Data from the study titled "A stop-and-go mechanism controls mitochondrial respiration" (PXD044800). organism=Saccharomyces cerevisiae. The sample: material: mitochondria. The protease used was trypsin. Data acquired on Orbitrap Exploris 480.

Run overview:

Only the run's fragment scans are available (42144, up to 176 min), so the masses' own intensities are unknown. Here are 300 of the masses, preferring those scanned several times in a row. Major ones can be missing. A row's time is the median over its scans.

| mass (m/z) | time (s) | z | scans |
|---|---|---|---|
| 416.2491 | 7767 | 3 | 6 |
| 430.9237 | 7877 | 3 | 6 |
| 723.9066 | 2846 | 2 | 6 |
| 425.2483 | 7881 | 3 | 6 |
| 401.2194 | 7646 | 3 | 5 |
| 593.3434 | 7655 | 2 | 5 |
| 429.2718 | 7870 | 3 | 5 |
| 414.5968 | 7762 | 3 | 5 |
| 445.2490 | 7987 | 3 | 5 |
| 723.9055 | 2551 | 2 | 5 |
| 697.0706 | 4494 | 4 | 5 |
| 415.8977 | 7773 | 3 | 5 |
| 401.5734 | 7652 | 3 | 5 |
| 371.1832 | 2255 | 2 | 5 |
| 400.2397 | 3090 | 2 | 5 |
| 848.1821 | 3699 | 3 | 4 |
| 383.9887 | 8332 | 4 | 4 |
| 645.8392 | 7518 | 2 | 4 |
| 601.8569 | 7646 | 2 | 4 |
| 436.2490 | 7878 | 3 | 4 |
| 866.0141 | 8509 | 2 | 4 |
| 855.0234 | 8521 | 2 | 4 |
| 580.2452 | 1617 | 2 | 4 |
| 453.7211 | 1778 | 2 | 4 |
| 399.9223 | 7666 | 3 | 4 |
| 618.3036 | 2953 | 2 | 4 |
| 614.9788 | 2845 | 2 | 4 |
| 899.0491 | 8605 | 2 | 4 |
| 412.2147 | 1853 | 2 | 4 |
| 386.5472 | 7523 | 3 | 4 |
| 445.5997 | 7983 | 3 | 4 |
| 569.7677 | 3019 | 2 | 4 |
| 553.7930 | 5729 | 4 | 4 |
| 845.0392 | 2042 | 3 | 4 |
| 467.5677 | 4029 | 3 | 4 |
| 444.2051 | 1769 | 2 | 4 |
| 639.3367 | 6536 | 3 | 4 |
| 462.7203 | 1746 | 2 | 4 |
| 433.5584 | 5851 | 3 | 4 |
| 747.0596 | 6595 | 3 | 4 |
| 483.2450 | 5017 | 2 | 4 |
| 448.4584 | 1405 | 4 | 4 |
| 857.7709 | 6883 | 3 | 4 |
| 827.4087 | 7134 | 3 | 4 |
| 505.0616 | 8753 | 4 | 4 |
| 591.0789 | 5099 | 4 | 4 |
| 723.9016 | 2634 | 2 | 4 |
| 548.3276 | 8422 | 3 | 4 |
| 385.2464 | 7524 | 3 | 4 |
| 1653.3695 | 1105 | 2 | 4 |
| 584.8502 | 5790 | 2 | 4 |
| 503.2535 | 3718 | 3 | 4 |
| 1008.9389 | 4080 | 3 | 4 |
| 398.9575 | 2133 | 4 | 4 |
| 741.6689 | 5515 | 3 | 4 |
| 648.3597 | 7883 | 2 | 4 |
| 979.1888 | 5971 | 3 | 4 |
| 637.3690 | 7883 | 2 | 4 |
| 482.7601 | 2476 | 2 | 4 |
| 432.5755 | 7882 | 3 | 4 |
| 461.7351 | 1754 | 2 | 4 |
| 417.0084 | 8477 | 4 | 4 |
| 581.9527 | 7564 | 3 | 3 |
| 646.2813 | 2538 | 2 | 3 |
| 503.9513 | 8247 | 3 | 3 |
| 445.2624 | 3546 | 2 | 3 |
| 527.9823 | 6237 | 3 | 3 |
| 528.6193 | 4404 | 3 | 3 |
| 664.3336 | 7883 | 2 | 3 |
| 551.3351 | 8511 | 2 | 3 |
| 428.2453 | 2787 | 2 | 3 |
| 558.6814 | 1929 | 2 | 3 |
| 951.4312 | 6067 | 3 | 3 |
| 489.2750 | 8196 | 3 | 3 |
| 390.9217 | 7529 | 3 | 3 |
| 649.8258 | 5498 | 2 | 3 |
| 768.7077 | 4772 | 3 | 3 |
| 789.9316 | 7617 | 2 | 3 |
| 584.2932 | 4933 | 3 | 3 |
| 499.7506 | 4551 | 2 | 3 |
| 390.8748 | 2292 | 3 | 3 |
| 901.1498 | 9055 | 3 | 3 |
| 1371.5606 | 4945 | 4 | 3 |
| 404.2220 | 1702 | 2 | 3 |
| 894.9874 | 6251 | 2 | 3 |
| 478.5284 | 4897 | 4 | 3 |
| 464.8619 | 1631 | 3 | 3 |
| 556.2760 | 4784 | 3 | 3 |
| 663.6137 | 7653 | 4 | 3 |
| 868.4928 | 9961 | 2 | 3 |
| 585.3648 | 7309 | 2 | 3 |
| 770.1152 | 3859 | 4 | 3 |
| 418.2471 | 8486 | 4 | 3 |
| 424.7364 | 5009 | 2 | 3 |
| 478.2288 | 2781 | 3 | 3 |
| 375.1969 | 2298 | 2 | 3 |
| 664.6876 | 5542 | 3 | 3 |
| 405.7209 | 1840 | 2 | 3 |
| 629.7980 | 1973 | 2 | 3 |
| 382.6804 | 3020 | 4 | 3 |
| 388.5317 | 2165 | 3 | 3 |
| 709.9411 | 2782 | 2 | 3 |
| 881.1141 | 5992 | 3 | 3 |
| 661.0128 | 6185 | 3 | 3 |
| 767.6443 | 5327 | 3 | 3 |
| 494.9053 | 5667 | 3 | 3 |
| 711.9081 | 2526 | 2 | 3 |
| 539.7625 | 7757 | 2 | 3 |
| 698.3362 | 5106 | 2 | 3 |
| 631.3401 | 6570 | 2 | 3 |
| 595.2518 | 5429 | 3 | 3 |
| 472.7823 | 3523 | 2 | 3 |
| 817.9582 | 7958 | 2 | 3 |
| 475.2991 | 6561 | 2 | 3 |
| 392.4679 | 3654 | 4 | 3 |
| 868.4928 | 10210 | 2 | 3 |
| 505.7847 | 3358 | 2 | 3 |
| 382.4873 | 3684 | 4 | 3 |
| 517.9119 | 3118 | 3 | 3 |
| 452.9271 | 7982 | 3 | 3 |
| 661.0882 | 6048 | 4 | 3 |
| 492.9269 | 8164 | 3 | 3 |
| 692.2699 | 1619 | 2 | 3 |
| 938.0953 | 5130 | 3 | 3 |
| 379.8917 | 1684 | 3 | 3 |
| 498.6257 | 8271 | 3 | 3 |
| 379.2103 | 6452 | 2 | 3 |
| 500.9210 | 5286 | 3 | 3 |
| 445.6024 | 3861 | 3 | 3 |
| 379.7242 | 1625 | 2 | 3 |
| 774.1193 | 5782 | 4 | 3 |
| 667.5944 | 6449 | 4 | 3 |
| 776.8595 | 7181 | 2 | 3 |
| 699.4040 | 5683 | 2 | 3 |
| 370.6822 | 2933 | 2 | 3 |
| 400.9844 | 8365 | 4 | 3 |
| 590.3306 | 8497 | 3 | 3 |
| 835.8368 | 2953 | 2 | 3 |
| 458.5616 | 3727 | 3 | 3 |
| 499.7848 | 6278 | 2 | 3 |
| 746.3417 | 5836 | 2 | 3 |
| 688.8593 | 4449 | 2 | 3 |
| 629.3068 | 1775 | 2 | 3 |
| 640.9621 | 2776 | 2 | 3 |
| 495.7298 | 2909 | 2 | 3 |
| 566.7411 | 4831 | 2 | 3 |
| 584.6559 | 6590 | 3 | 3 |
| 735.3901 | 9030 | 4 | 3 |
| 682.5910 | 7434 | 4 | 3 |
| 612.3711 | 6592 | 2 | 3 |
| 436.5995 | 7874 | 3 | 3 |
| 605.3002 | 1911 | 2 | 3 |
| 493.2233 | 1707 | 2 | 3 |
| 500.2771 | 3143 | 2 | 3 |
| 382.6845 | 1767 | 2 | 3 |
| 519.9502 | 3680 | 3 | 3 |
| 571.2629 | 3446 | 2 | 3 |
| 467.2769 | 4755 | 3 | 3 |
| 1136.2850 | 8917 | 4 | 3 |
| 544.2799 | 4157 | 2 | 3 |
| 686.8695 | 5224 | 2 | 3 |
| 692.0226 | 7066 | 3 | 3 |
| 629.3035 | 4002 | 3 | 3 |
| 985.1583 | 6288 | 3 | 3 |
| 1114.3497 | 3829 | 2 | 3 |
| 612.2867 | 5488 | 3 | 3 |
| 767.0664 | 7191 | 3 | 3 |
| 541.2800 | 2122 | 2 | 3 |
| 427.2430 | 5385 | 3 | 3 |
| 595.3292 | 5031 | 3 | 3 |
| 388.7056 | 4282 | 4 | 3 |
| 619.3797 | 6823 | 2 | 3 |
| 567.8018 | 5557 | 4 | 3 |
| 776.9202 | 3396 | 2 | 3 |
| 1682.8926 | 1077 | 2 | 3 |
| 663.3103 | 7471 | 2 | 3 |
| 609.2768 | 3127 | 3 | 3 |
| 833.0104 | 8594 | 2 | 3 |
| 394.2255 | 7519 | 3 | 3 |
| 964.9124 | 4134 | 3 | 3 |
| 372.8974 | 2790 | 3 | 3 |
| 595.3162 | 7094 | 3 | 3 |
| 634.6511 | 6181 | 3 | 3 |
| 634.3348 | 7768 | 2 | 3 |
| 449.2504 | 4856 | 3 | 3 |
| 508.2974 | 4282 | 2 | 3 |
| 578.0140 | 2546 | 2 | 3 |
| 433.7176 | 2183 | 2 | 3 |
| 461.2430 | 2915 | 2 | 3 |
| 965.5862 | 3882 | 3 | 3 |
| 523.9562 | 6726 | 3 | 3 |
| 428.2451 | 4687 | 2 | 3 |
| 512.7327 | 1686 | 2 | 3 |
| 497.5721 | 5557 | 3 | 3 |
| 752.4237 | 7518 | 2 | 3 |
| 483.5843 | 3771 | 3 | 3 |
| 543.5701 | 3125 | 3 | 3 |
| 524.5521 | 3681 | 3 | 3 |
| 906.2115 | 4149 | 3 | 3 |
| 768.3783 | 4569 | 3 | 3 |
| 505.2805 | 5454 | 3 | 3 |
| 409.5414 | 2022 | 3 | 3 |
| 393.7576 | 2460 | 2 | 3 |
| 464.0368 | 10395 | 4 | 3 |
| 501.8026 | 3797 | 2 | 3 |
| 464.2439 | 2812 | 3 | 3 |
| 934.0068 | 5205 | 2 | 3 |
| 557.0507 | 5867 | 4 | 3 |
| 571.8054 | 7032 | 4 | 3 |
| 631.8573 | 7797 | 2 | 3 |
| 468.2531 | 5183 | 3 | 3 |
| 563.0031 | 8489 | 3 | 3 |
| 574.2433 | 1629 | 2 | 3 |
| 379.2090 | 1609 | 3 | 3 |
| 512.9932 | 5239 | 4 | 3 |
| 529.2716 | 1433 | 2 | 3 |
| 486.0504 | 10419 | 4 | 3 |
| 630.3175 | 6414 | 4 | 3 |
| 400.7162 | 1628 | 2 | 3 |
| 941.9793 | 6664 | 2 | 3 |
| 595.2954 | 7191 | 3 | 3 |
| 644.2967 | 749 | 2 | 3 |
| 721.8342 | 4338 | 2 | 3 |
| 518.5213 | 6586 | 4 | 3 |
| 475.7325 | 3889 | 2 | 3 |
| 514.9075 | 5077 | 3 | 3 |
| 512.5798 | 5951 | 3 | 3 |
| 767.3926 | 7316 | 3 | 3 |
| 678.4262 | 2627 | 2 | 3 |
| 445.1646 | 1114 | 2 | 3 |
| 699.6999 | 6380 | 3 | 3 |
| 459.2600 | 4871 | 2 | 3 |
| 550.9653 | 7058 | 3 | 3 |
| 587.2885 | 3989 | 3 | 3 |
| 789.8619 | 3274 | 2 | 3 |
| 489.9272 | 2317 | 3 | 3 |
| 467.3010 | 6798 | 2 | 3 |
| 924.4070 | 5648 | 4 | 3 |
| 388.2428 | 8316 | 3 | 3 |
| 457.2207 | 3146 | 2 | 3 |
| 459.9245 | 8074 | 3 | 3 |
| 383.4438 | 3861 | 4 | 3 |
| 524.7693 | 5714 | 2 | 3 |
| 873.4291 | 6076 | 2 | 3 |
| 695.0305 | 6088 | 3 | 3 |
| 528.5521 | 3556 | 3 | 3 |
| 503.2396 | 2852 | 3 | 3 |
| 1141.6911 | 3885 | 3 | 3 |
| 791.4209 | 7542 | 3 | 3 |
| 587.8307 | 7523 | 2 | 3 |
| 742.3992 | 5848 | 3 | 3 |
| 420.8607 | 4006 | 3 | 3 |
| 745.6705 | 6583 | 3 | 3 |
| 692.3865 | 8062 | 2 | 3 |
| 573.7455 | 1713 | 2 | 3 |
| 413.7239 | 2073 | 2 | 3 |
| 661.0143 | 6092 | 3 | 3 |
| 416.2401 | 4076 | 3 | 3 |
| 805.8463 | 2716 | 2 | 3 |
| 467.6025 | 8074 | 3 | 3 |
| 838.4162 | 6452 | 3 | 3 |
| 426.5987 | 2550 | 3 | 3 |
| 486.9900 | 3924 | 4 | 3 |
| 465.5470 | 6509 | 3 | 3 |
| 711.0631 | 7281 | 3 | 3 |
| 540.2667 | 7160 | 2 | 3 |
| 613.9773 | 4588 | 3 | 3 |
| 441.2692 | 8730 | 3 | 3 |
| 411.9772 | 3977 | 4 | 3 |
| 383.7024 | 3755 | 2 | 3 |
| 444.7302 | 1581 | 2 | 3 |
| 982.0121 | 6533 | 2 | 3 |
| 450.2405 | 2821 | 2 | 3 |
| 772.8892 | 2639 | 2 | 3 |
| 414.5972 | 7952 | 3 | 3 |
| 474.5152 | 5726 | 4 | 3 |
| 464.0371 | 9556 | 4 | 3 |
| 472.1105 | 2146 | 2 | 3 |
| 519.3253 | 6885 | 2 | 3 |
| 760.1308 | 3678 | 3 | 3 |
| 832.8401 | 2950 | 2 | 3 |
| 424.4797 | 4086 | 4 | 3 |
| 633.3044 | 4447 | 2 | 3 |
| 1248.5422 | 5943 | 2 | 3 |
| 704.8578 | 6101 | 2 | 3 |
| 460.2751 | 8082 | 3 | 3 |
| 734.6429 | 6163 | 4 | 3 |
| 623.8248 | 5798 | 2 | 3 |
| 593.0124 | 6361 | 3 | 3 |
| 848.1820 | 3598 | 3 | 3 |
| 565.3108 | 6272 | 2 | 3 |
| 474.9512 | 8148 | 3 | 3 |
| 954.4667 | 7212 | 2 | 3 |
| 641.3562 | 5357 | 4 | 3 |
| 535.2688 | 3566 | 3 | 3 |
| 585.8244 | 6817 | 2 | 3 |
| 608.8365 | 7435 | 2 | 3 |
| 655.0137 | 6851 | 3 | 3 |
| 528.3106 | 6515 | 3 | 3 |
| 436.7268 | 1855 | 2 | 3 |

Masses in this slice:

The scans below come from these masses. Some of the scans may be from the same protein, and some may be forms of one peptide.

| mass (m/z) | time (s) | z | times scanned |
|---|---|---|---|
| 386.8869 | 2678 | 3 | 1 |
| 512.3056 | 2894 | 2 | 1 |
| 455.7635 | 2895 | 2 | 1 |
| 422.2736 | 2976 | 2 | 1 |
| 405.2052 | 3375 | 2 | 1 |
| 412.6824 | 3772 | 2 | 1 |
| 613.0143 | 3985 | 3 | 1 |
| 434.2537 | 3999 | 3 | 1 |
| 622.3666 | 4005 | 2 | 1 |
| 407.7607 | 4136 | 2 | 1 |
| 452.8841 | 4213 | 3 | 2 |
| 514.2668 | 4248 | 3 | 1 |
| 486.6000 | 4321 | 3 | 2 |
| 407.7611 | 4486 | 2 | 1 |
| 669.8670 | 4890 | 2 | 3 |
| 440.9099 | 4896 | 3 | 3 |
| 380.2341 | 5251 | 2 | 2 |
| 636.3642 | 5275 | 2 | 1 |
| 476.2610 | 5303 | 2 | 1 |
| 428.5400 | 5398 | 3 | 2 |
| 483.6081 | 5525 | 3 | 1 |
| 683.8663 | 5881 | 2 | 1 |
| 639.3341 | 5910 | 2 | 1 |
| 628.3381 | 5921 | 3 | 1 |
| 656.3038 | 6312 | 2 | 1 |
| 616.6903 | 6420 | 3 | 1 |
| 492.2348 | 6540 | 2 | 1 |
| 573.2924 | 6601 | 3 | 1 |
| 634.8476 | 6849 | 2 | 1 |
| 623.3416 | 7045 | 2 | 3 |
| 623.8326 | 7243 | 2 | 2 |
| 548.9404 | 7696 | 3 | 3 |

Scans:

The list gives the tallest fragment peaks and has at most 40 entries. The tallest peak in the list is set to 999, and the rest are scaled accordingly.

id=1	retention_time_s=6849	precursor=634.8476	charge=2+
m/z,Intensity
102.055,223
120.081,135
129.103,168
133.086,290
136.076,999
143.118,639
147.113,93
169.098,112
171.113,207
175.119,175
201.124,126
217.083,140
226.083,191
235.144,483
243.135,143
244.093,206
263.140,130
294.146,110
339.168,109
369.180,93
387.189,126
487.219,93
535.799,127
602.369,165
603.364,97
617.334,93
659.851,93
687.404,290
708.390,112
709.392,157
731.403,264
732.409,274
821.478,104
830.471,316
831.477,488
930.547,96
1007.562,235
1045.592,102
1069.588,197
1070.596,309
Match: YVNALADVLYK
Estimated confidence: medium, 75%
From: Cytochrome b-c1 complex subunit 2, mitochondrial (QCR2, P07257), if the peptide is right
Assigned peaks: {"129.103": "y1-H2O+", "136.076": "Imm-Y", "147.113": "y1+", "235.144": "a2+", "263.140": "b2+", "708.390": "y6+", "821.478": "y7+"}

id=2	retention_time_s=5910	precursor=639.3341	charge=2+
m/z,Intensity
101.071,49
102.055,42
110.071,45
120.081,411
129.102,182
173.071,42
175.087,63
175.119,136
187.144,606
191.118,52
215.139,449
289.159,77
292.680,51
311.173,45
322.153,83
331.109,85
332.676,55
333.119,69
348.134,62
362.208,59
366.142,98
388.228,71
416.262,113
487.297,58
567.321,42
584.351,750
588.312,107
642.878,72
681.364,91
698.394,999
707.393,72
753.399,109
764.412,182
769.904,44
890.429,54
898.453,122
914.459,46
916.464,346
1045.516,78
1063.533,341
Match: TLFW[Dioxidation]NPVVNR
Estimated confidence: fairly high, 90%
From: Cytochrome c oxidase subunit 13, mitochondrial (COX13, P32799)
Assigned peaks: {"120.081": "Imm-F", "175.119": "y1+", "187.144": "a2+", "215.139": "b2+", "289.159": "y2+", "292.680": "y5++", "311.173": "internal-NPV", "333.119": "internal-W[Dioxidation]N", "362.208": "b3+", "366.142": "internal-FW[Dioxidation]", "388.228": "y3+", "487.297": "y4+", "567.321": "y5-NH3+", "584.351": "y5+", "681.364": "y6-NH3+", "698.394": "y6+", "890.429": "b7+", "916.464": "y7+", "1063.533": "y8+"}

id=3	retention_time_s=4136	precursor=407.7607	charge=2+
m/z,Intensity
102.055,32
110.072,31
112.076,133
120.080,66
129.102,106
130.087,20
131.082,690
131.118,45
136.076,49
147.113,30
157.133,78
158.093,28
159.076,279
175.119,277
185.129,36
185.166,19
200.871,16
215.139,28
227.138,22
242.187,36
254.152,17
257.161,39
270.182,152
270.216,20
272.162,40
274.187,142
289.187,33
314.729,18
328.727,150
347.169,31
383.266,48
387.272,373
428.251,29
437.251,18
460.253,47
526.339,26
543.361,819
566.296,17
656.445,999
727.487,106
Match: SALK[Formyl]LVR
Estimated confidence: fairly high, 90%
From: Cytochrome b-c1 complex subunit 2, mitochondrial (QCR2, P07257)
Assigned peaks: {"131.082": "a2+", "157.133": "internal-AL-CO", "158.093": "y1-NH3+", "159.076": "b2+", "175.119": "y1+", "185.129": "internal-AL", "242.187": "internal-LK[Formyl]-CO", "254.152": "b3-H2O+", "257.161": "y2-NH3+", "270.182": "internal-LK[Formyl]", "272.162": "b3+", "274.187": "y2+", "328.727": "y5++", "383.266": "internal-LK[Formyl]L", "387.272": "y3+", "428.251": "b4+", "526.339": "y4-NH3+", "543.361": "y4+", "656.445": "y5+", "727.487": "y6+"}

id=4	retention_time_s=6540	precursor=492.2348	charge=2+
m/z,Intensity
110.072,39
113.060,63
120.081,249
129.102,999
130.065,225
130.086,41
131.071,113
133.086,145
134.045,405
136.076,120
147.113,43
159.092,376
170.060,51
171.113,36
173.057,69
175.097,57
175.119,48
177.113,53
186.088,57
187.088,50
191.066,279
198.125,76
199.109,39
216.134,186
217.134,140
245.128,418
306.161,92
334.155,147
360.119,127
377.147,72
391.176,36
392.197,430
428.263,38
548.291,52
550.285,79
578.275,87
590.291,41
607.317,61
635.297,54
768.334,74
Match: SKPFFWGD
Estimated confidence: fairly high, 95%
From: Cytochrome c oxidase subunit 13, mitochondrial (COX13, P32799)
Assigned peaks: {"120.081": "Imm-F", "134.045": "y1+", "159.092": "Imm-W", "173.057": "y2-H2O+", "191.066": "y2+", "198.125": "b2-H2O+", "199.109": "b2-NH3+", "216.134": "b2+", "377.147": "y3+", "391.176": "internal-FWG", "392.197": "internal-PFF", "578.275": "internal-PFFW", "590.291": "b5-NH3+", "635.297": "internal-PFFWG", "768.334": "y6+"}

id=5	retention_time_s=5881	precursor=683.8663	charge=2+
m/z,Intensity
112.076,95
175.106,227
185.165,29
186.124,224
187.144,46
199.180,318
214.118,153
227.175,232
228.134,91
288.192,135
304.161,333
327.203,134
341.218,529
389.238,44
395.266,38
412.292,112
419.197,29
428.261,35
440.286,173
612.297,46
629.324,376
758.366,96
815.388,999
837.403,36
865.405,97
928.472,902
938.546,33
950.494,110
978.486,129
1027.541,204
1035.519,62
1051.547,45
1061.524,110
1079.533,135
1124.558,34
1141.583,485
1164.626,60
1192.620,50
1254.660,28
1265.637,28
Match: unknown

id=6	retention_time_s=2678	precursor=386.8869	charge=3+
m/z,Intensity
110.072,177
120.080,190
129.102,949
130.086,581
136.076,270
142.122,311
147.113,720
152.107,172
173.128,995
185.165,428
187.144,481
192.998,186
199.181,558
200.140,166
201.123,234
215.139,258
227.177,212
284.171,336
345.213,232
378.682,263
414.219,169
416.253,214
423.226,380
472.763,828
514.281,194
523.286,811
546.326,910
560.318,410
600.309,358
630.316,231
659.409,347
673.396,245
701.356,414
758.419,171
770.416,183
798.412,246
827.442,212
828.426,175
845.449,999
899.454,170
Match: LTVSARDAPTK
Estimated confidence: high, 99%
From: Cytochrome b-c1 complex subunit 2, mitochondrial (QCR2, P07257)
Assigned peaks: {"129.102": "y1-H2O+", "130.086": "y1-NH3+", "147.113": "y1+", "173.128": "internal-TV-CO", "187.144": "a2+", "201.123": "internal-TV", "215.139": "b2+", "345.213": "y3+", "414.219": "y8-H2O++", "416.253": "y4+", "423.226": "y8++", "472.763": "y9++", "514.281": "y10-H2O++", "523.286": "y10++", "758.419": "y7+", "827.442": "y8-H2O+", "828.426": "y8-NH3+", "845.449": "y8+"}

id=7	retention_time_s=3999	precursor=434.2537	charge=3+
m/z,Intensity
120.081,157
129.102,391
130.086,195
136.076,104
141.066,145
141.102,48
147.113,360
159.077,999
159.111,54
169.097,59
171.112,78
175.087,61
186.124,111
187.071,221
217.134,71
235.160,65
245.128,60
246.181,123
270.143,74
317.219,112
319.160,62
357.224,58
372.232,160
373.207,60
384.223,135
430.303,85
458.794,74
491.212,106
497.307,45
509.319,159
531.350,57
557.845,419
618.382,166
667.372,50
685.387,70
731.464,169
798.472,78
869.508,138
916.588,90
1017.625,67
Match: DAPTK[Carbamidomethyl]ISTLAVK
Estimated confidence: fairly high, 90%
From: Cytochrome b-c1 complex subunit 2, mitochondrial (QCR2, P07257)
Assigned peaks: {"129.102": "y1-H2O+", "130.086": "y1-NH3+", "141.102": "internal-AP-CO", "147.113": "y1+", "159.077": "a2+", "159.111": "y3++", "169.097": "internal-AP", "171.112": "internal-AV", "187.071": "b2+", "246.181": "y2+", "270.143": "internal-APT", "317.219": "y3+", "372.232": "y10+++", "373.207": "internal-STLA", "384.223": "internal-PTK[Carbamidomethyl]", "430.303": "y4+", "458.794": "y8++", "497.307": "internal-PTK[Carbamidomethyl]I", "509.319": "y9++", "531.350": "y5+", "557.845": "y10++", "618.382": "y6+", "685.387": "internal-PTK[Carbamidomethyl]IST", "731.464": "y7+", "916.588": "y8+", "1017.625": "y9+"}

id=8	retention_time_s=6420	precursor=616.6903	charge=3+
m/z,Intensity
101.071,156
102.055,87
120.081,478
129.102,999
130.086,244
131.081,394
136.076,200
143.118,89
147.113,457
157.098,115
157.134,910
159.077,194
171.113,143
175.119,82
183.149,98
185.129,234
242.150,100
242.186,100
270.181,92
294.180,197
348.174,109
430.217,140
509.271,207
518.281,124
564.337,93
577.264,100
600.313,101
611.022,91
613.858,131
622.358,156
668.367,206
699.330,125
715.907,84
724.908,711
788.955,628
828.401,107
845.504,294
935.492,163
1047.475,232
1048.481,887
Match: SALKLVRESELLGGTFK
Estimated confidence: high, 99%
From: Cytochrome b-c1 complex subunit 2, mitochondrial (QCR2, P07257)
Assigned peaks: {"102.055": "Imm-E", "120.081": "Imm-F", "129.102": "y1-H2O+", "130.086": "y1-NH3+", "131.081": "a2+", "143.118": "internal-LG-CO", "147.113": "y1+", "157.134": "internal-AL-CO", "159.077": "b2+", "171.113": "internal-LG", "185.129": "internal-AL", "242.186": "internal-LK", "294.180": "y2+", "509.271": "y5+", "611.022": "p-NH3+++", "613.858": "b11++", "622.358": "y6+", "668.367": "y12++", "715.907": "y13-H2O++", "724.908": "y13++", "788.955": "y14++", "845.504": "y15++"}

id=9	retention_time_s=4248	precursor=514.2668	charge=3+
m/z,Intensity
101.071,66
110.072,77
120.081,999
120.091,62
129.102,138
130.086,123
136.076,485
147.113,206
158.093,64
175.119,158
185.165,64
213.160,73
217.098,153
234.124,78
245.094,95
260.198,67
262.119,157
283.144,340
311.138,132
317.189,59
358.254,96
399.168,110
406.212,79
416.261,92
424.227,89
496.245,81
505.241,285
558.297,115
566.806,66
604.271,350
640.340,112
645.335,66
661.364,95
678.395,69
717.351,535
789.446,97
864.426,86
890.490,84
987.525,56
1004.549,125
Match: FNFQNTNTRSALK
Estimated confidence: high, 99%
From: Cytochrome b-c1 complex subunit 2, mitochondrial (QCR2, P07257)
Assigned peaks: {"101.071": "Imm-Q", "120.081": "Imm-F", "129.102": "y1-H2O+", "130.086": "y1-NH3+", "147.113": "y1+", "234.124": "a2+", "245.094": "b2-NH3+", "260.198": "y2+", "262.119": "b2+", "558.297": "y10-NH3++", "566.806": "y10++", "640.340": "y11++", "789.446": "y7+", "987.525": "y9-NH3+", "1004.549": "y9+"}

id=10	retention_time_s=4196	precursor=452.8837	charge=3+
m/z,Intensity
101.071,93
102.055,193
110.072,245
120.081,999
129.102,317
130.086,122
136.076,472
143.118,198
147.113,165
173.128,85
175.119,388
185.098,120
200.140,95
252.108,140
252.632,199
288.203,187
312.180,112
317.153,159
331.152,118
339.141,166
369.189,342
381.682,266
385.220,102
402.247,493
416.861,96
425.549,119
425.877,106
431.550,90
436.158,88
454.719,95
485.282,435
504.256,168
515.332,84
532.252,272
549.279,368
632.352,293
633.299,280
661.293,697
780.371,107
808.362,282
Match: PRDYEFM[Oxidation]NIR
Estimated confidence: high, 99%
From: Cytochrome c oxidase subunit 13, mitochondrial (COX13, P32799)
Assigned peaks: {"102.055": "Imm-E", "120.081": "Imm-F", "136.076": "Imm-Y", "175.119": "y1+", "185.098": "b3++", "288.203": "y2+", "331.152": "b5++", "369.189": "b3+", "385.220": "y3-NH3+", "402.247": "y3+", "431.550": "p-CH4SO+++", "485.282": "y4-CH4SO+", "504.256": "a4+", "532.252": "b4+", "549.279": "y4+", "632.352": "y5-CH4SO+", "633.299": "a5+", "661.293": "b5+", "780.371": "a6+", "808.362": "b6+"}

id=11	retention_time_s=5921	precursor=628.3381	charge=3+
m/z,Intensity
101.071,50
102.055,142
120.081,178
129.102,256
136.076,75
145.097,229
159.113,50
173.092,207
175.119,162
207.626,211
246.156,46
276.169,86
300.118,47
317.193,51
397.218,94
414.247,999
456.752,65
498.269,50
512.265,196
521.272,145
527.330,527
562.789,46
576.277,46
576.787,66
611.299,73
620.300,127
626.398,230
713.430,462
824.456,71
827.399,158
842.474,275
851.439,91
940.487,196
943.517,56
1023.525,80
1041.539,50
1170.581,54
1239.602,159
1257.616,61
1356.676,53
Match: TAFKPH[Oxidation]ELTESVLPAAR
Estimated confidence: very low, 35%
Competing matches: TAFKP[Oxidation]HELTESVLPAAR (very low, 20%)
These differ only in where the modification sits.
From: Cytochrome b-c1 complex subunit 2, mitochondrial (QCR2, P07257), if the peptide is right
Assigned peaks (best match): {"102.055": "Imm-E", "120.081": "Imm-F", "145.097": "a2+", "173.092": "b2+", "175.119": "y1+", "207.626": "y4++", "246.156": "y2+", "276.169": "internal-FK", "317.193": "y3+", "397.218": "y4-NH3+", "414.247": "y4+", "512.265": "b9-H2O++", "521.272": "b9++", "527.330": "y5+", "576.787": "b10-H2O++", "620.300": "b11-H2O++", "626.398": "y6+", "713.430": "y7+", "824.456": "y8-H2O+", "827.399": "b7+", "842.474": "y8+", "940.487": "b8+", "943.517": "y9+", "1023.525": "b9-H2O+", "1041.539": "b9+", "1170.581": "b10+", "1239.602": "b11-H2O+", "1257.616": "b11+", "1356.676": "b12+"}

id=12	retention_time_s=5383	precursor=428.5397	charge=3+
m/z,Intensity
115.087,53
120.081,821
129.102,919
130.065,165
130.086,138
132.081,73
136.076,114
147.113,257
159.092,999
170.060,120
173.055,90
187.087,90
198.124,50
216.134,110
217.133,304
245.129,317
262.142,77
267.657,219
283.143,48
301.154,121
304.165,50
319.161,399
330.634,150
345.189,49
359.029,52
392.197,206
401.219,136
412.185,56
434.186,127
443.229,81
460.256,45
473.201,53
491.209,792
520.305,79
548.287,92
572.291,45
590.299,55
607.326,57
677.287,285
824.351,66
Against scan 4, this peptide measures about 300.14 Da heavier. The peaks in common include scan 4's b2+. Shifted by that mass: that scan's y1+ to 434.186 (y4+ here), y2+ to 491.209 (y5+ here), y3+ to 677.287 (y6+ here).
Match: SKPFFWGDGDK
Estimated confidence: high, 99%
From: Cytochrome c oxidase subunit 13, mitochondrial (COX13, P32799)
Assigned peaks: {"120.081": "Imm-F", "129.102": "y1-H2O+", "130.086": "y1-NH3+", "147.113": "y1+", "159.092": "Imm-W", "173.055": "internal-GD", "198.124": "b2-H2O+", "216.134": "b2+", "217.133": "internal-PF-CO", "245.129": "internal-PF", "262.142": "y2+", "301.154": "y3-H2O+", "304.165": "b5++", "319.161": "y3+", "330.634": "y6-NH3++", "392.197": "internal-PFF", "434.186": "y4+", "443.229": "b4-NH3+", "460.256": "b4+", "473.201": "y5-H2O+", "491.209": "y5+", "590.299": "b5-NH3+", "607.326": "b5+", "677.287": "y6+", "824.351": "y7+"}

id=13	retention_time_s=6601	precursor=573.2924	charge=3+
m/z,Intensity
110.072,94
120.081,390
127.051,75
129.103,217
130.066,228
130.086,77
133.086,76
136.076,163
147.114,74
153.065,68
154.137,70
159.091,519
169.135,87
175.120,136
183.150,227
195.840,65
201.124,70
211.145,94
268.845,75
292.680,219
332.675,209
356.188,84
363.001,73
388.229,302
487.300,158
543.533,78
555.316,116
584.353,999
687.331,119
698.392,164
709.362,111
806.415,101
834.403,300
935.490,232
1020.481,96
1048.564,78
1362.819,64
Against scan 2, this peptide measures about 440.20 Da heavier. The peaks in common include scan 2's y1+, y3+, y4+, y5+, y5++ and y6+.
Match: GDGDKTLFWNPVVNR
Estimated confidence: high, 99%
From: Cytochrome c oxidase subunit 13, mitochondrial (COX13, P32799)
Assigned peaks: {"120.081": "Imm-F", "159.091": "Imm-W", "175.120": "y1+", "292.680": "y5++", "388.229": "y3+", "487.300": "y4+", "584.353": "y5+", "687.331": "b7+", "698.392": "y6+", "834.403": "b8+", "1020.481": "b9+"}

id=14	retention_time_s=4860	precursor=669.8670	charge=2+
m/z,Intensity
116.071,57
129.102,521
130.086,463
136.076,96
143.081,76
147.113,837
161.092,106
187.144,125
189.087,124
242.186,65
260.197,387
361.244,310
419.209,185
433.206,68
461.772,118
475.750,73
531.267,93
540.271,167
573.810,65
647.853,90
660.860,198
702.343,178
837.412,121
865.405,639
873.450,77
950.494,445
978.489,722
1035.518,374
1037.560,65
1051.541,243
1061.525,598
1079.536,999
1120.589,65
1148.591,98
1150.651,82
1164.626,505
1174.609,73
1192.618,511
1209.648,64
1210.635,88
Match: STLDREYITLK
Estimated confidence: high, 99%
From: Cytochrome b-c1 complex subunit 2, mitochondrial (QCR2, P07257)
Assigned peaks: {"129.102": "y1-H2O+", "130.086": "y1-NH3+", "136.076": "Imm-Y", "147.113": "y1+", "161.092": "a2+", "189.087": "b2+", "242.186": "y2-H2O+", "260.197": "y2+", "361.244": "y3+", "433.206": "b7++", "461.772": "y7++", "531.267": "b9-H2O++", "540.271": "b9++", "660.860": "p-H2O++", "702.343": "b6+", "837.412": "a7+", "865.405": "b7+", "950.494": "a8+", "978.489": "b8+", "1037.560": "y8+", "1051.541": "a9+", "1061.525": "b9-H2O+", "1079.536": "b9+", "1150.651": "y9+", "1164.626": "a10+", "1174.609": "b10-H2O+", "1192.618": "b10+"}

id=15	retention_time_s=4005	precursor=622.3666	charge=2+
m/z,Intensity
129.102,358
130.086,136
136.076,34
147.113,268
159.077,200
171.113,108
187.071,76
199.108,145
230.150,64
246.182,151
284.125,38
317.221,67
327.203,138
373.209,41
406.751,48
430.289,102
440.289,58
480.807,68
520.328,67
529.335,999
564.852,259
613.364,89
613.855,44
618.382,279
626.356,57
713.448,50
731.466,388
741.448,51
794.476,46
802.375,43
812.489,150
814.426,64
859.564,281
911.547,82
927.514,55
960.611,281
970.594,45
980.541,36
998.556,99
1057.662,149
Compared with scan 7, this peptide measures about 57.02 Da lighter. The peaks in common include scan 7's b2+, y1+, y2+, y3+, y6+ and y7+. Shifted by that mass, divided by the ion's charge: that scan's y8+ to 859.564, y8++ to 430.289, y9+ to 960.611, y9++ to 480.807, y10++ to 529.335.
Match: DAPTKISTLAVK
Estimated confidence: high, 99%
From: Cytochrome b-c1 complex subunit 2, mitochondrial (QCR2, P07257)
Assigned peaks: {"129.102": "y1-H2O+", "130.086": "y1-NH3+", "147.113": "y1+", "159.077": "a2+", "171.113": "internal-AV", "187.071": "b2+", "199.108": "internal-PT", "230.150": "internal-TK", "246.182": "y2+", "284.125": "b3+", "317.221": "y3+", "327.203": "internal-PTK", "373.209": "internal-STLA", "430.289": "y8++", "440.289": "internal-PTKI", "480.807": "y9++", "520.328": "y10-H2O++", "529.335": "y10++", "564.852": "y11++", "613.364": "p-H2O++", "613.855": "p-NH3++", "618.382": "y6+", "626.356": "b6+", "713.448": "y7-H2O+", "731.466": "y7+", "814.426": "b8+", "859.564": "y8+", "927.514": "b9+", "960.611": "y9+", "980.541": "b10-H2O+", "998.556": "b10+", "1057.662": "y10+"}

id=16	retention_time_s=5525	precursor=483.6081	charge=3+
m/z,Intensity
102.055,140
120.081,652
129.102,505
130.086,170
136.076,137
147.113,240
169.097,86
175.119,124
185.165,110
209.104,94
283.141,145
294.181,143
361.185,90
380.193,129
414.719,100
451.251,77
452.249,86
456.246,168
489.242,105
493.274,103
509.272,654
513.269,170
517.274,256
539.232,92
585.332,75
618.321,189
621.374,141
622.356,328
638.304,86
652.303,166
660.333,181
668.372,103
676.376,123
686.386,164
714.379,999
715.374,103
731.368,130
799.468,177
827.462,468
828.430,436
Against scan 8, the neutral mass is about 399.25 Da lighter. Recurring here: that scan's y1+, y2+, y5+, y6+ and y12++.
Match: LVRESELLGGTFK
Estimated confidence: high, 99%
From: Cytochrome b-c1 complex subunit 2, mitochondrial (QCR2, P07257)
Assigned peaks: {"102.055": "Imm-E", "120.081": "Imm-F", "129.102": "y1-H2O+", "130.086": "y1-NH3+", "147.113": "y1+", "185.165": "a2+", "294.181": "y2+", "452.249": "y4+", "509.272": "y5+", "585.332": "b5+", "622.356": "y6+", "668.372": "y12++", "686.386": "a6+", "714.379": "b6+", "799.468": "a7+", "827.462": "b7+"}

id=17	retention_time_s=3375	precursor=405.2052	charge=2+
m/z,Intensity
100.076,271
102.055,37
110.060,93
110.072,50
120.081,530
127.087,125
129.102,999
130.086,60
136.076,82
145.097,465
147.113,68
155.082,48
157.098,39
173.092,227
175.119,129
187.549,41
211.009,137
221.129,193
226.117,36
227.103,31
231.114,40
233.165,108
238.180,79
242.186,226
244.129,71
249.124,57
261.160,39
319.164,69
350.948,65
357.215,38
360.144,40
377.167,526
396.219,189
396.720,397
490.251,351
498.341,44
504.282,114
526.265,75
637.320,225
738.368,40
Match: ATFLKDD
Estimated confidence: fairly high, 95%
From: Cytochrome b-c1 complex subunit 2, mitochondrial (QCR2, P07257)
Assigned peaks: {"120.081": "Imm-F", "145.097": "a2+", "155.082": "b2-H2O+", "173.092": "b2+", "319.164": "y5++", "357.215": "internal-LKD", "360.144": "y3-NH3+", "377.167": "y3+", "490.251": "y4+", "504.282": "internal-FLKD", "637.320": "y5+", "738.368": "y6+"}

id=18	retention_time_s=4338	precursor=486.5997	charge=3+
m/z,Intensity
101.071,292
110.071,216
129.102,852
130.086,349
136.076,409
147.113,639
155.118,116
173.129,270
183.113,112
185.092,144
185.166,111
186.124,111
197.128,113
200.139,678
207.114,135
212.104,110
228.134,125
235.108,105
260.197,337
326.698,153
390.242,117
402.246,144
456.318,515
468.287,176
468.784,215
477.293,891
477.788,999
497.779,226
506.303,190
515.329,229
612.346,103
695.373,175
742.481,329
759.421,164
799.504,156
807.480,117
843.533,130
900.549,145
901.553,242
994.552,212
Match: YATKDGVAHLLNR
Estimated confidence: fairly high, 90%
From: Cytochrome b-c1 complex subunit 2, mitochondrial (QCR2, P07257)
Assigned peaks: {"110.071": "Imm-H", "136.076": "Imm-Y", "207.114": "a2+", "235.108": "b2+", "326.698": "y5++", "402.246": "y3+", "497.779": "y9++", "515.329": "y4+", "612.346": "y11++", "994.552": "y9+"}

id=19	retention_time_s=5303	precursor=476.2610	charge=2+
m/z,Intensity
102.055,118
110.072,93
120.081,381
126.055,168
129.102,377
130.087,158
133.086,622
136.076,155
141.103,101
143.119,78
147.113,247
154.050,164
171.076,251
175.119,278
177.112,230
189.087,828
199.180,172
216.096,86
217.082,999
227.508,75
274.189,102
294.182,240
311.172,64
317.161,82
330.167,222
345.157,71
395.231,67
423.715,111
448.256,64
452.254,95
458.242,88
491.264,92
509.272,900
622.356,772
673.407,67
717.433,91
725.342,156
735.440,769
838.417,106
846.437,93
Compared with scan 16, this peptide measures about 497.30 Da lighter. Recurring here: that scan's y1+, y2+, y4+, y5+ and y6+. Moved by the same mass: that scan's b6+ to 217.082 (b2+ here), b7+ to 330.167 (b3+ here).
Match: SELLGGTFK
Estimated confidence: high, 99%
From: Cytochrome b-c1 complex subunit 2, mitochondrial (QCR2, P07257)
Assigned peaks: {"102.055": "Imm-E", "120.081": "Imm-F", "129.102": "y1-H2O+", "130.087": "y1-NH3+", "147.113": "y1+", "189.087": "a2+", "216.096": "internal-GGT", "217.082": "b2+", "294.182": "y2+", "330.167": "b3+", "395.231": "y3+", "452.254": "y4+", "491.264": "y5-H2O+", "509.272": "y5+", "622.356": "y6+", "717.433": "y7-H2O+", "735.440": "y7+"}

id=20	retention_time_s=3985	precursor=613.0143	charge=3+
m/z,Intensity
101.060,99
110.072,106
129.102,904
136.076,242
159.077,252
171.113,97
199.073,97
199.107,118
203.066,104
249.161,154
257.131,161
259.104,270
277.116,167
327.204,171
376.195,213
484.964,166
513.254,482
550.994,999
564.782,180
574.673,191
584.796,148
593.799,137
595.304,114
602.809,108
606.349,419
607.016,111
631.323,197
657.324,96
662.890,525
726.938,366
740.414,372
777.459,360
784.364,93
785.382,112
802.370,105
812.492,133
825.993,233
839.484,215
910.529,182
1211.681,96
Relative to scan 7, this peptide measures about 536.28 Da heavier. Shifted by that mass, divided by the ion's charge: that scan's y8++ to 726.938 (y14++ here), y9++ to 777.459 (y15++ here), y10++ to 825.993 (y16++ here), y10+++ to 550.994 (y16+++ here).
Match: DAPTKISTLAVKVHGGSR
Estimated confidence: high, 99%
From: Cytochrome b-c1 complex subunit 2, mitochondrial (QCR2, P07257)
Assigned peaks: {"110.072": "Imm-H", "159.077": "a2+", "171.113": "internal-AV", "199.107": "internal-PT", "257.131": "y5++", "327.204": "internal-PTK", "376.195": "y4+", "513.254": "y5+", "550.994": "y16+++", "574.673": "y17+++", "595.304": "y6-NH3+", "606.349": "y12++", "607.016": "p-H2O+++", "662.890": "b13++", "726.938": "y14++", "740.414": "y7+", "777.459": "y15++", "825.993": "y16++", "839.484": "y8+", "910.529": "y9+", "1211.681": "y12+"}

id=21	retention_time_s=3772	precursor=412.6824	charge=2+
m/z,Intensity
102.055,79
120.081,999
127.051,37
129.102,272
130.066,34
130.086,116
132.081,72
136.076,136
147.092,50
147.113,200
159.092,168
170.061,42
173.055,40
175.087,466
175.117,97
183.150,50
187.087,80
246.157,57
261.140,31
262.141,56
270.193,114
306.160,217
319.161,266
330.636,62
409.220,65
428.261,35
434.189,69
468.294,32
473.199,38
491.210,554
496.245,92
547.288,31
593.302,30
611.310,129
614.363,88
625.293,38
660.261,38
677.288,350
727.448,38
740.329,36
Against scan 12, the neutral mass is about 459.25 Da lighter. Shared peaks include that scan's y1+, y2+, y3+, y4+, y5+ and y6+.
Match: FWGDGDK
Estimated confidence: high, 99%
From: Cytochrome c oxidase subunit 13, mitochondrial (COX13, P32799)
Assigned peaks: {"120.081": "Imm-F", "129.102": "y1-H2O+", "130.086": "y1-NH3+", "147.113": "y1+", "159.092": "Imm-W", "173.055": "internal-GD", "262.141": "y2+", "306.160": "a2+", "319.161": "y3+", "330.636": "y6-NH3++", "434.189": "y4+", "473.199": "y5-H2O+", "491.210": "y5+", "660.261": "y6-NH3+", "677.288": "y6+"}

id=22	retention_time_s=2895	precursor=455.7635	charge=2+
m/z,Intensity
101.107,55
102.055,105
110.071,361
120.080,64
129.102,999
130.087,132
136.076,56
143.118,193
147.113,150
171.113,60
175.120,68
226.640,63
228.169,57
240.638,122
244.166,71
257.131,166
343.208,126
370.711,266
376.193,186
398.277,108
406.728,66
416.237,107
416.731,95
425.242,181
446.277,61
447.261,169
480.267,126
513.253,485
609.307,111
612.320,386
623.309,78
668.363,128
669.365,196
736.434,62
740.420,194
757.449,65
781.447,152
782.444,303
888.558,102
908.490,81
Compared with scan 20, the neutral mass is about 926.51 Da lighter. The peaks in common include that scan's y4+, y5+, y5++ and y7+.
Match: AVKVHGGSR
Estimated confidence: high, 99%
From: Cytochrome b-c1 complex subunit 2, mitochondrial (QCR2, P07257)
Assigned peaks: {"101.107": "Imm-K", "110.071": "Imm-H", "143.118": "a2+", "171.113": "b2+", "175.120": "y1+", "257.131": "y5++", "370.711": "y7++", "376.193": "y4+", "398.277": "b4+", "513.253": "y5+", "612.320": "y6+", "740.420": "y7+"}

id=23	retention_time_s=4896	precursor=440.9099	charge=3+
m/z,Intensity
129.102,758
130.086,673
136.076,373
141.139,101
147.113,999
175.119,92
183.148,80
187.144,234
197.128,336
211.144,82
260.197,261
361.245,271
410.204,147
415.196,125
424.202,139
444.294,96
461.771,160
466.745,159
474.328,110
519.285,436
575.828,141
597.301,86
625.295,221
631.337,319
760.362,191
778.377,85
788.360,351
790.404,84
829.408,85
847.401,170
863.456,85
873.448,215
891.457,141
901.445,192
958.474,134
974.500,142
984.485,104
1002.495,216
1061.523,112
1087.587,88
Match: ST[Dehydrated]LDREYITLK
Estimated confidence: low, 45%
Competing matches: S[Dehydrated]TLDREYITLK (low, 45%)
These differ only in where the modification sits.
From: Cytochrome b-c1 complex subunit 2, mitochondrial (QCR2, P07257)
Assigned peaks (best match): {"129.102": "y1-H2O+", "130.086": "y1-NH3+", "136.076": "Imm-Y", "147.113": "y1+", "197.128": "internal-T[Dehydrated]L", "260.197": "y2+", "361.245": "y3+", "415.196": "b7-H2O++", "424.202": "b7++", "461.771": "y7++", "474.328": "y4+", "519.285": "y8++", "575.828": "y9++", "847.401": "b7+", "1061.523": "b9+"}

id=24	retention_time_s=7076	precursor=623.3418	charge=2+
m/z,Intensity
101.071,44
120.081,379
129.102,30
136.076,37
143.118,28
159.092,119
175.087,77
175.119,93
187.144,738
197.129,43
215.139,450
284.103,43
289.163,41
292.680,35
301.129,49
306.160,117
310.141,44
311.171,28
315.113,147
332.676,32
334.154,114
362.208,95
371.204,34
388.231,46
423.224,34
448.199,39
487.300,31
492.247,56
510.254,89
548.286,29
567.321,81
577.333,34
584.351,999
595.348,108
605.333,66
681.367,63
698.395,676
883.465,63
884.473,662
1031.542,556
Against scan 2, the neutral mass is about 31.98 Da lighter. The peaks in common include that scan's b3+, y1+, y2+, y3+, y4+, y5+, y5++ and y6+. Shifted by that mass: scan 2's y7+ to 884.473, y8+ to 1031.542.
Match: TLFWNPVVNR
Estimated confidence: high, 99%
From: Cytochrome c oxidase subunit 13, mitochondrial (COX13, P32799)
Assigned peaks: {"120.081": "Imm-F", "159.092": "Imm-W", "175.119": "y1+", "187.144": "a2+", "197.129": "b2-H2O+", "215.139": "b2+", "289.163": "y2+", "292.680": "y5++", "301.129": "internal-WN", "306.160": "internal-FW-CO", "311.171": "internal-NPV", "334.154": "internal-FW", "362.208": "b3+", "371.204": "y3-NH3+", "388.231": "y3+", "448.199": "internal-FWN", "487.300": "y4+", "548.286": "b4+", "567.321": "y5-NH3+", "584.351": "y5+", "681.367": "y6-NH3+", "698.395": "y6+", "884.473": "y7+", "1031.542": "y8+"}

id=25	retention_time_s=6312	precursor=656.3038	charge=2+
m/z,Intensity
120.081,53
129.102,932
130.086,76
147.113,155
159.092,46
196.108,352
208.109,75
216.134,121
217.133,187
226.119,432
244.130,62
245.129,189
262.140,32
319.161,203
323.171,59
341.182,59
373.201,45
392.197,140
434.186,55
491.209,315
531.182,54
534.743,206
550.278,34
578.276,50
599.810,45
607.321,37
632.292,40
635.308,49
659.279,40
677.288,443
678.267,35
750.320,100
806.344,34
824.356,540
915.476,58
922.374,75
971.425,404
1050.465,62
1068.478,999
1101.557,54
Relative to scan 12, this peptide measures about 28.00 Da heavier. The peaks in common include that scan's y1+, y2+, y3+, y4+, y5+, y6+ and y7+. Shifted by that mass: that scan's b2+ to 244.130.
Match: [Formyl]-SKPFFWGDGDK
Estimated confidence: fairly high, 85%
From: Cytochrome c oxidase subunit 13, mitochondrial (COX13, P32799)
Assigned peaks: {"120.081": "Imm-F", "129.102": "y1-H2O+", "130.086": "y1-NH3+", "147.113": "y1+", "159.092": "Imm-W", "216.134": "a2+", "217.133": "internal-PF-CO", "226.119": "b2-H2O+", "244.130": "b2+", "245.129": "internal-PF", "262.140": "y2+", "319.161": "y3+", "323.171": "b3-H2O+", "341.182": "b3+", "392.197": "internal-PFF", "434.186": "y4+", "491.209": "y5+", "534.743": "y9++", "578.276": "internal-PFFW", "659.279": "y6-H2O+", "677.288": "y6+", "750.320": "internal-PFFWGD", "806.344": "y7-H2O+", "824.356": "y7+", "971.425": "y8+", "1050.465": "b9+", "1068.478": "y9+"}

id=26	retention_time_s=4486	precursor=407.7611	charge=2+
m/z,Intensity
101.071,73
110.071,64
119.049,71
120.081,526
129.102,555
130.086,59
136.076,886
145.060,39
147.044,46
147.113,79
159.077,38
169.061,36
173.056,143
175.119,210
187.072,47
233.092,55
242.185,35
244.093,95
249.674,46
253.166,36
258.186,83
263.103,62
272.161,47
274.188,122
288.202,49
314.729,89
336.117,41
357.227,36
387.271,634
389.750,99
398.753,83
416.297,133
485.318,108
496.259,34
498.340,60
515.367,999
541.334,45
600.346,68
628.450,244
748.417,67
The same precursor as scan 3, but 6 min later. A modification may sit on another residue here, which would move the fragments between the two sites. Recurring here: that scan's y1+, y2+ and y3+.
Match: [Formyl]-SALKLVR
Estimated confidence: fairly high, 85%
From: Cytochrome b-c1 complex subunit 2, mitochondrial (QCR2, P07257)
Assigned peaks: {"159.077": "a2+", "169.061": "b2-H2O+", "175.119": "y1+", "187.072": "b2+", "242.185": "internal-LK", "249.674": "y4-NH3++", "258.186": "y4++", "272.161": "a3+", "274.188": "y2+", "314.729": "y5++", "387.271": "y3+", "398.753": "p-H2O++", "498.340": "y4-NH3+", "515.367": "y4+", "541.334": "b5+", "628.450": "y5+"}

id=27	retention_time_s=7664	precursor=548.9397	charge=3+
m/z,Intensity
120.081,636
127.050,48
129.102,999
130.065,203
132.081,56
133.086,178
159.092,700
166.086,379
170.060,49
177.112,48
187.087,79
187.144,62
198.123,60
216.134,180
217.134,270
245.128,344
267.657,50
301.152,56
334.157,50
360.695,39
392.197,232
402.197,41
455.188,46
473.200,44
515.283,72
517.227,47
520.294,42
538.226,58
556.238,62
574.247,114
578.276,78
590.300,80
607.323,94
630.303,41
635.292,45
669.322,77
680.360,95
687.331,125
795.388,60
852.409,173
Against scan 12, this peptide measures about 361.20 Da heavier. Shared peaks include scan 12's b2+ and b5+. Moved by the same mass: that scan's y3+ to 680.360 (y6+ here), y4+ to 795.388 (y7+ here), y5+ to 852.409 (y8+ here).
Match: SKPFFWGDGDKTLF
Estimated confidence: fairly high, 90%
From: Cytochrome c oxidase subunit 13, mitochondrial (COX13, P32799)
Assigned peaks: {"120.081": "Imm-F", "159.092": "Imm-W", "166.086": "y1+", "198.123": "b2-H2O+", "216.134": "b2+", "217.134": "internal-PF-CO", "245.128": "internal-PF", "301.152": "internal-GDK", "334.157": "internal-FW", "392.197": "internal-PFF", "402.197": "internal-GDKT", "520.294": "internal-KPFF", "578.276": "internal-PFFW", "590.300": "b5-NH3+", "607.323": "b5+", "680.360": "y6+", "795.388": "y7+", "852.409": "y8+"}

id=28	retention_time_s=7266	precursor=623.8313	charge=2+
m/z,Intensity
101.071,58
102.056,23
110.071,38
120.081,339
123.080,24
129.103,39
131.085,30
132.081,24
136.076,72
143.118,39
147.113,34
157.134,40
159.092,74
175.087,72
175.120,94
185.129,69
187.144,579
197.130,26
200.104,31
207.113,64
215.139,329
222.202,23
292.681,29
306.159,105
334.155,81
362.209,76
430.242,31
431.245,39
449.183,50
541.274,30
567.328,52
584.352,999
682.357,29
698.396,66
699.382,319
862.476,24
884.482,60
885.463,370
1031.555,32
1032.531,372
Compared with scan 24, this peptide measures about 0.98 Da heavier. Shared peaks include that scan's b2+, b3+, y1+, y5+ and y5++. Shifted by that mass: scan 24's y6+ to 699.382, y7+ to 885.463, y8+ to 1032.531.
Match: TLFWN[Deamidated]PVVNR
Estimated confidence: high, 99%
From: Cytochrome c oxidase subunit 13, mitochondrial (COX13, P32799)
Assigned peaks: {"120.081": "Imm-F", "159.092": "Imm-W", "175.120": "y1+", "187.144": "a2+", "197.130": "b2-H2O+", "215.139": "b2+", "292.681": "y5++", "306.159": "internal-FW-CO", "334.155": "internal-FW", "362.209": "b3+", "449.183": "internal-FWN[Deamidated]", "567.328": "y5-NH3+", "584.352": "y5+", "682.357": "y6-NH3+", "699.382": "y6+", "885.463": "y7+", "1032.531": "y8+"}

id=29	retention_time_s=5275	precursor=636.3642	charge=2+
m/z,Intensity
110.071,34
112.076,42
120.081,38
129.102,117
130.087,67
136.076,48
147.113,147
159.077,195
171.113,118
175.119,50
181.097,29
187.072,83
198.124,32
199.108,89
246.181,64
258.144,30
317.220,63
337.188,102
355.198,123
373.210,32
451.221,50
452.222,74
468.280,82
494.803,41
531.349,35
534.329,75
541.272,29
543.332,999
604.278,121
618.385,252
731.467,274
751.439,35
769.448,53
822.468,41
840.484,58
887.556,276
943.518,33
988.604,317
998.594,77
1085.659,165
Compared with scan 15, the neutral mass is about 28.00 Da heavier. Shared peaks include scan 15's b2+, y1+, y2+, y3+, y6+ and y7+. Shifted by that mass, divided by the ion's charge: scan 15's y8+ to 887.556, y9+ to 988.604, y9++ to 494.803, y10+ to 1085.659, y10++ to 543.332.
Match: DAPTK[Formyl]ISTLAVK
Estimated confidence: fairly high, 90%
From: Cytochrome b-c1 complex subunit 2, mitochondrial (QCR2, P07257)
Assigned peaks: {"129.102": "y1-H2O+", "130.087": "y1-NH3+", "147.113": "y1+", "159.077": "a2+", "171.113": "internal-AV", "181.097": "internal-PT-H2O", "187.072": "b2+", "199.108": "internal-PT", "246.181": "y2+", "258.144": "internal-TK[Formyl]", "317.220": "y3+", "337.188": "internal-PTK[Formyl]-H2O", "355.198": "internal-PTK[Formyl]", "373.210": "internal-STLA", "468.280": "internal-PTK[Formyl]I", "494.803": "y9++", "531.349": "y5+", "534.329": "y10-H2O++", "543.332": "y10++", "618.385": "y6+", "731.467": "y7+", "887.556": "y8+", "988.604": "y9+", "1085.659": "y10+"}

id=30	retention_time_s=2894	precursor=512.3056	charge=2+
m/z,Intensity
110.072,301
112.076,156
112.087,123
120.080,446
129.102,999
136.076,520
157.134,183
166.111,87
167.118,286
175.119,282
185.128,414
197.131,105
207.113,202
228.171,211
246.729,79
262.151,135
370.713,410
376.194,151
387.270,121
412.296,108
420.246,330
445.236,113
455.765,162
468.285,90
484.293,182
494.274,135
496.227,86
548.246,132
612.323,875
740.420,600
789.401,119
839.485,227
Relative to scan 22, this peptide measures about 113.08 Da heavier. Recurring here: scan 22's y1+, y4+, y6+, y7+ and y7++.
Match: LAVKVHGGSR
Estimated confidence: high, 99%
From: Cytochrome b-c1 complex subunit 2, mitochondrial (QCR2, P07257)
Assigned peaks: {"110.072": "Imm-H", "112.087": "Imm-R-NH3", "157.134": "a2+", "167.118": "b2-H2O+", "175.119": "y1+", "185.128": "b2+", "228.171": "internal-VK", "262.151": "y2+", "370.713": "y7++", "376.194": "y4+", "412.296": "b4+", "420.246": "y8++", "455.765": "y9++", "496.227": "y5-NH3+", "612.323": "y6+", "740.420": "y7+", "839.485": "y8+"}

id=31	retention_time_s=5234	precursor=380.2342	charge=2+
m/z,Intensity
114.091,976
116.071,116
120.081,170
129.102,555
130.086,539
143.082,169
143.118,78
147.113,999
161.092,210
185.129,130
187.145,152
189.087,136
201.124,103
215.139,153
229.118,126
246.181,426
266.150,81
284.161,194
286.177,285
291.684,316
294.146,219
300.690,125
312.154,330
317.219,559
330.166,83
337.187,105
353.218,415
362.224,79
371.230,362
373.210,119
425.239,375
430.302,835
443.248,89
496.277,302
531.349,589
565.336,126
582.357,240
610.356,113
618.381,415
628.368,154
Compared with scan 29, the neutral mass is about 512.26 Da lighter. Shared peaks include scan 29's y1+, y2+, y3+, y5+ and y6+.
Match: [Formyl]-ISTLAVK
Estimated confidence: fairly high, 90%
From: Cytochrome b-c1 complex subunit 2, mitochondrial (QCR2, P07257)
Assigned peaks: {"114.091": "a1+", "129.102": "y1-H2O+", "130.086": "y1-NH3+", "147.113": "y1+", "161.092": "internal-ST-CO", "185.129": "internal-LA", "187.145": "internal-TL-CO", "189.087": "internal-ST", "201.124": "a2+", "215.139": "internal-TL", "229.118": "b2+", "246.181": "y2+", "286.177": "internal-TLA", "300.690": "y6-H2O++", "312.154": "b3-H2O+", "317.219": "y3+", "330.166": "b3+", "371.230": "p-H2O++", "373.210": "internal-STLA", "425.239": "b4-H2O+", "430.302": "y4+", "443.248": "b4+", "496.277": "b5-H2O+", "531.349": "y5+", "618.381": "y6+"}

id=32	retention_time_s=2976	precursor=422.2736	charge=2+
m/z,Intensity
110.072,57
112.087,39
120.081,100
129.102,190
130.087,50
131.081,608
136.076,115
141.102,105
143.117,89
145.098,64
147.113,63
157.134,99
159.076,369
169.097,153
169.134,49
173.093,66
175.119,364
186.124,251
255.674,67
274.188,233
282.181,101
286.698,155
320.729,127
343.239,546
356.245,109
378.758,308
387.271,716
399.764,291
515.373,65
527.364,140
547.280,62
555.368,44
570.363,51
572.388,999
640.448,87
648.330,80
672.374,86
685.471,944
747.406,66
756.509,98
Against scan 26, the neutral mass is about 29.02 Da heavier. Shared peaks include that scan's y1+, y2+ and y3+. Moved by the same mass: scan 26's b5+ to 570.363.
Match: SALK[Carbamidomethyl]LVR
Estimated confidence: fairly high, 90%
From: Cytochrome b-c1 complex subunit 2, mitochondrial (QCR2, P07257)
Assigned peaks: {"112.087": "Imm-R-NH3", "131.081": "a2+", "159.076": "b2+", "175.119": "y1+", "274.188": "y2+", "286.698": "y4++", "343.239": "y5++", "378.758": "y6++", "387.271": "y3+", "570.363": "b5+", "572.388": "y4+", "685.471": "y5+", "756.509": "y6+"}

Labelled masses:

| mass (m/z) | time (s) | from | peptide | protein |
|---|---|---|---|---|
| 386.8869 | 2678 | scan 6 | LTVSARDAPTK | QCR2 |
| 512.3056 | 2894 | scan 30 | LAVKVHGGSR | QCR2 |
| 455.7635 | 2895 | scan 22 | AVKVHGGSR | QCR2 |
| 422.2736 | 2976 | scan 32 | SALK[Carbamidomethyl]LVR | QCR2 |
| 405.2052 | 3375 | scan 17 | ATFLKDD | QCR2 |
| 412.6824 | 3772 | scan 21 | FWGDGDK | COX13 |
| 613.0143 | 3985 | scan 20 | DAPTKISTLAVKVHGGSR | QCR2 |
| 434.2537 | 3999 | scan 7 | DAPTK[Carbamidomethyl]ISTLAVK | QCR2 |
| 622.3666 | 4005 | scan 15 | DAPTKISTLAVK | QCR2 |
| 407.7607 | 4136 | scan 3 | SALK[Formyl]LVR | QCR2 |
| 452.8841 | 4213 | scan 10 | PRDYEFM[Oxidation]NIR | COX13 |
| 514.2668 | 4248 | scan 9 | FNFQNTNTRSALK | QCR2 |
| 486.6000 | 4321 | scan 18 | YATKDGVAHLLNR | QCR2 |
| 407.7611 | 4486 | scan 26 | [Formyl]-SALKLVR | QCR2 |
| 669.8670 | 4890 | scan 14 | STLDREYITLK | QCR2 |
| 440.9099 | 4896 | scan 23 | ST[Dehydrated]LDREYITLK (site uncertain) | QCR2 |
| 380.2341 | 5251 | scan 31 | [Formyl]-ISTLAVK | QCR2 |
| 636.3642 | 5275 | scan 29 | DAPTK[Formyl]ISTLAVK | QCR2 |
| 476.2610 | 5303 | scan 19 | SELLGGTFK | QCR2 |
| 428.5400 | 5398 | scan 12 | SKPFFWGDGDK | COX13 |
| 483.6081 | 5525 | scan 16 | LVRESELLGGTFK | QCR2 |
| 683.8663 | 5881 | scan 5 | unlabelled | - |
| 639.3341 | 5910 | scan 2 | TLFW[Dioxidation]NPVVNR | COX13 |
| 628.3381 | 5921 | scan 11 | TAFKPH[Oxidation]ELTESVLPAAR (only a guess) | QCR2, if the peptide is right |
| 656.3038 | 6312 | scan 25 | [Formyl]-SKPFFWGDGDK | COX13 |
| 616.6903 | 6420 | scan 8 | SALKLVRESELLGGTFK | QCR2 |
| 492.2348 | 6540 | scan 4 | SKPFFWGD | COX13 |
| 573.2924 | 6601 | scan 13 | GDGDKTLFWNPVVNR | COX13 |
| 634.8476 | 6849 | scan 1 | YVNALADVLYK (uncertain) | QCR2, if the peptide is right |
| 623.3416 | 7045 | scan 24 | TLFWNPVVNR | COX13 |
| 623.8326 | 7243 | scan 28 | TLFWN[Deamidated]PVVNR | COX13 |
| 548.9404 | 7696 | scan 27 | SKPFFWGDGDKTLF | COX13 |

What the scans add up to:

- Scans 2, 4, 10, 12, 13, 21, 24, 25, 27 and 28: 7 peptides of Cytochrome c oxidase subunit 13, mitochondrial (COX13, P32799). These scans cover residues 93-123 of its 129 residues.
- Scans 3, 6, 7, 8, 9, 14, 15, 16, 17, 18, 19, 20, 22, 23, 26, 29, 30, 31 and 32: 14 peptides of Cytochrome b-c1 complex subunit 2, mitochondrial (QCR2, P07257). These scans cover residues 17-97 of its 368 residues. Scans 1 and 11 may belong here too.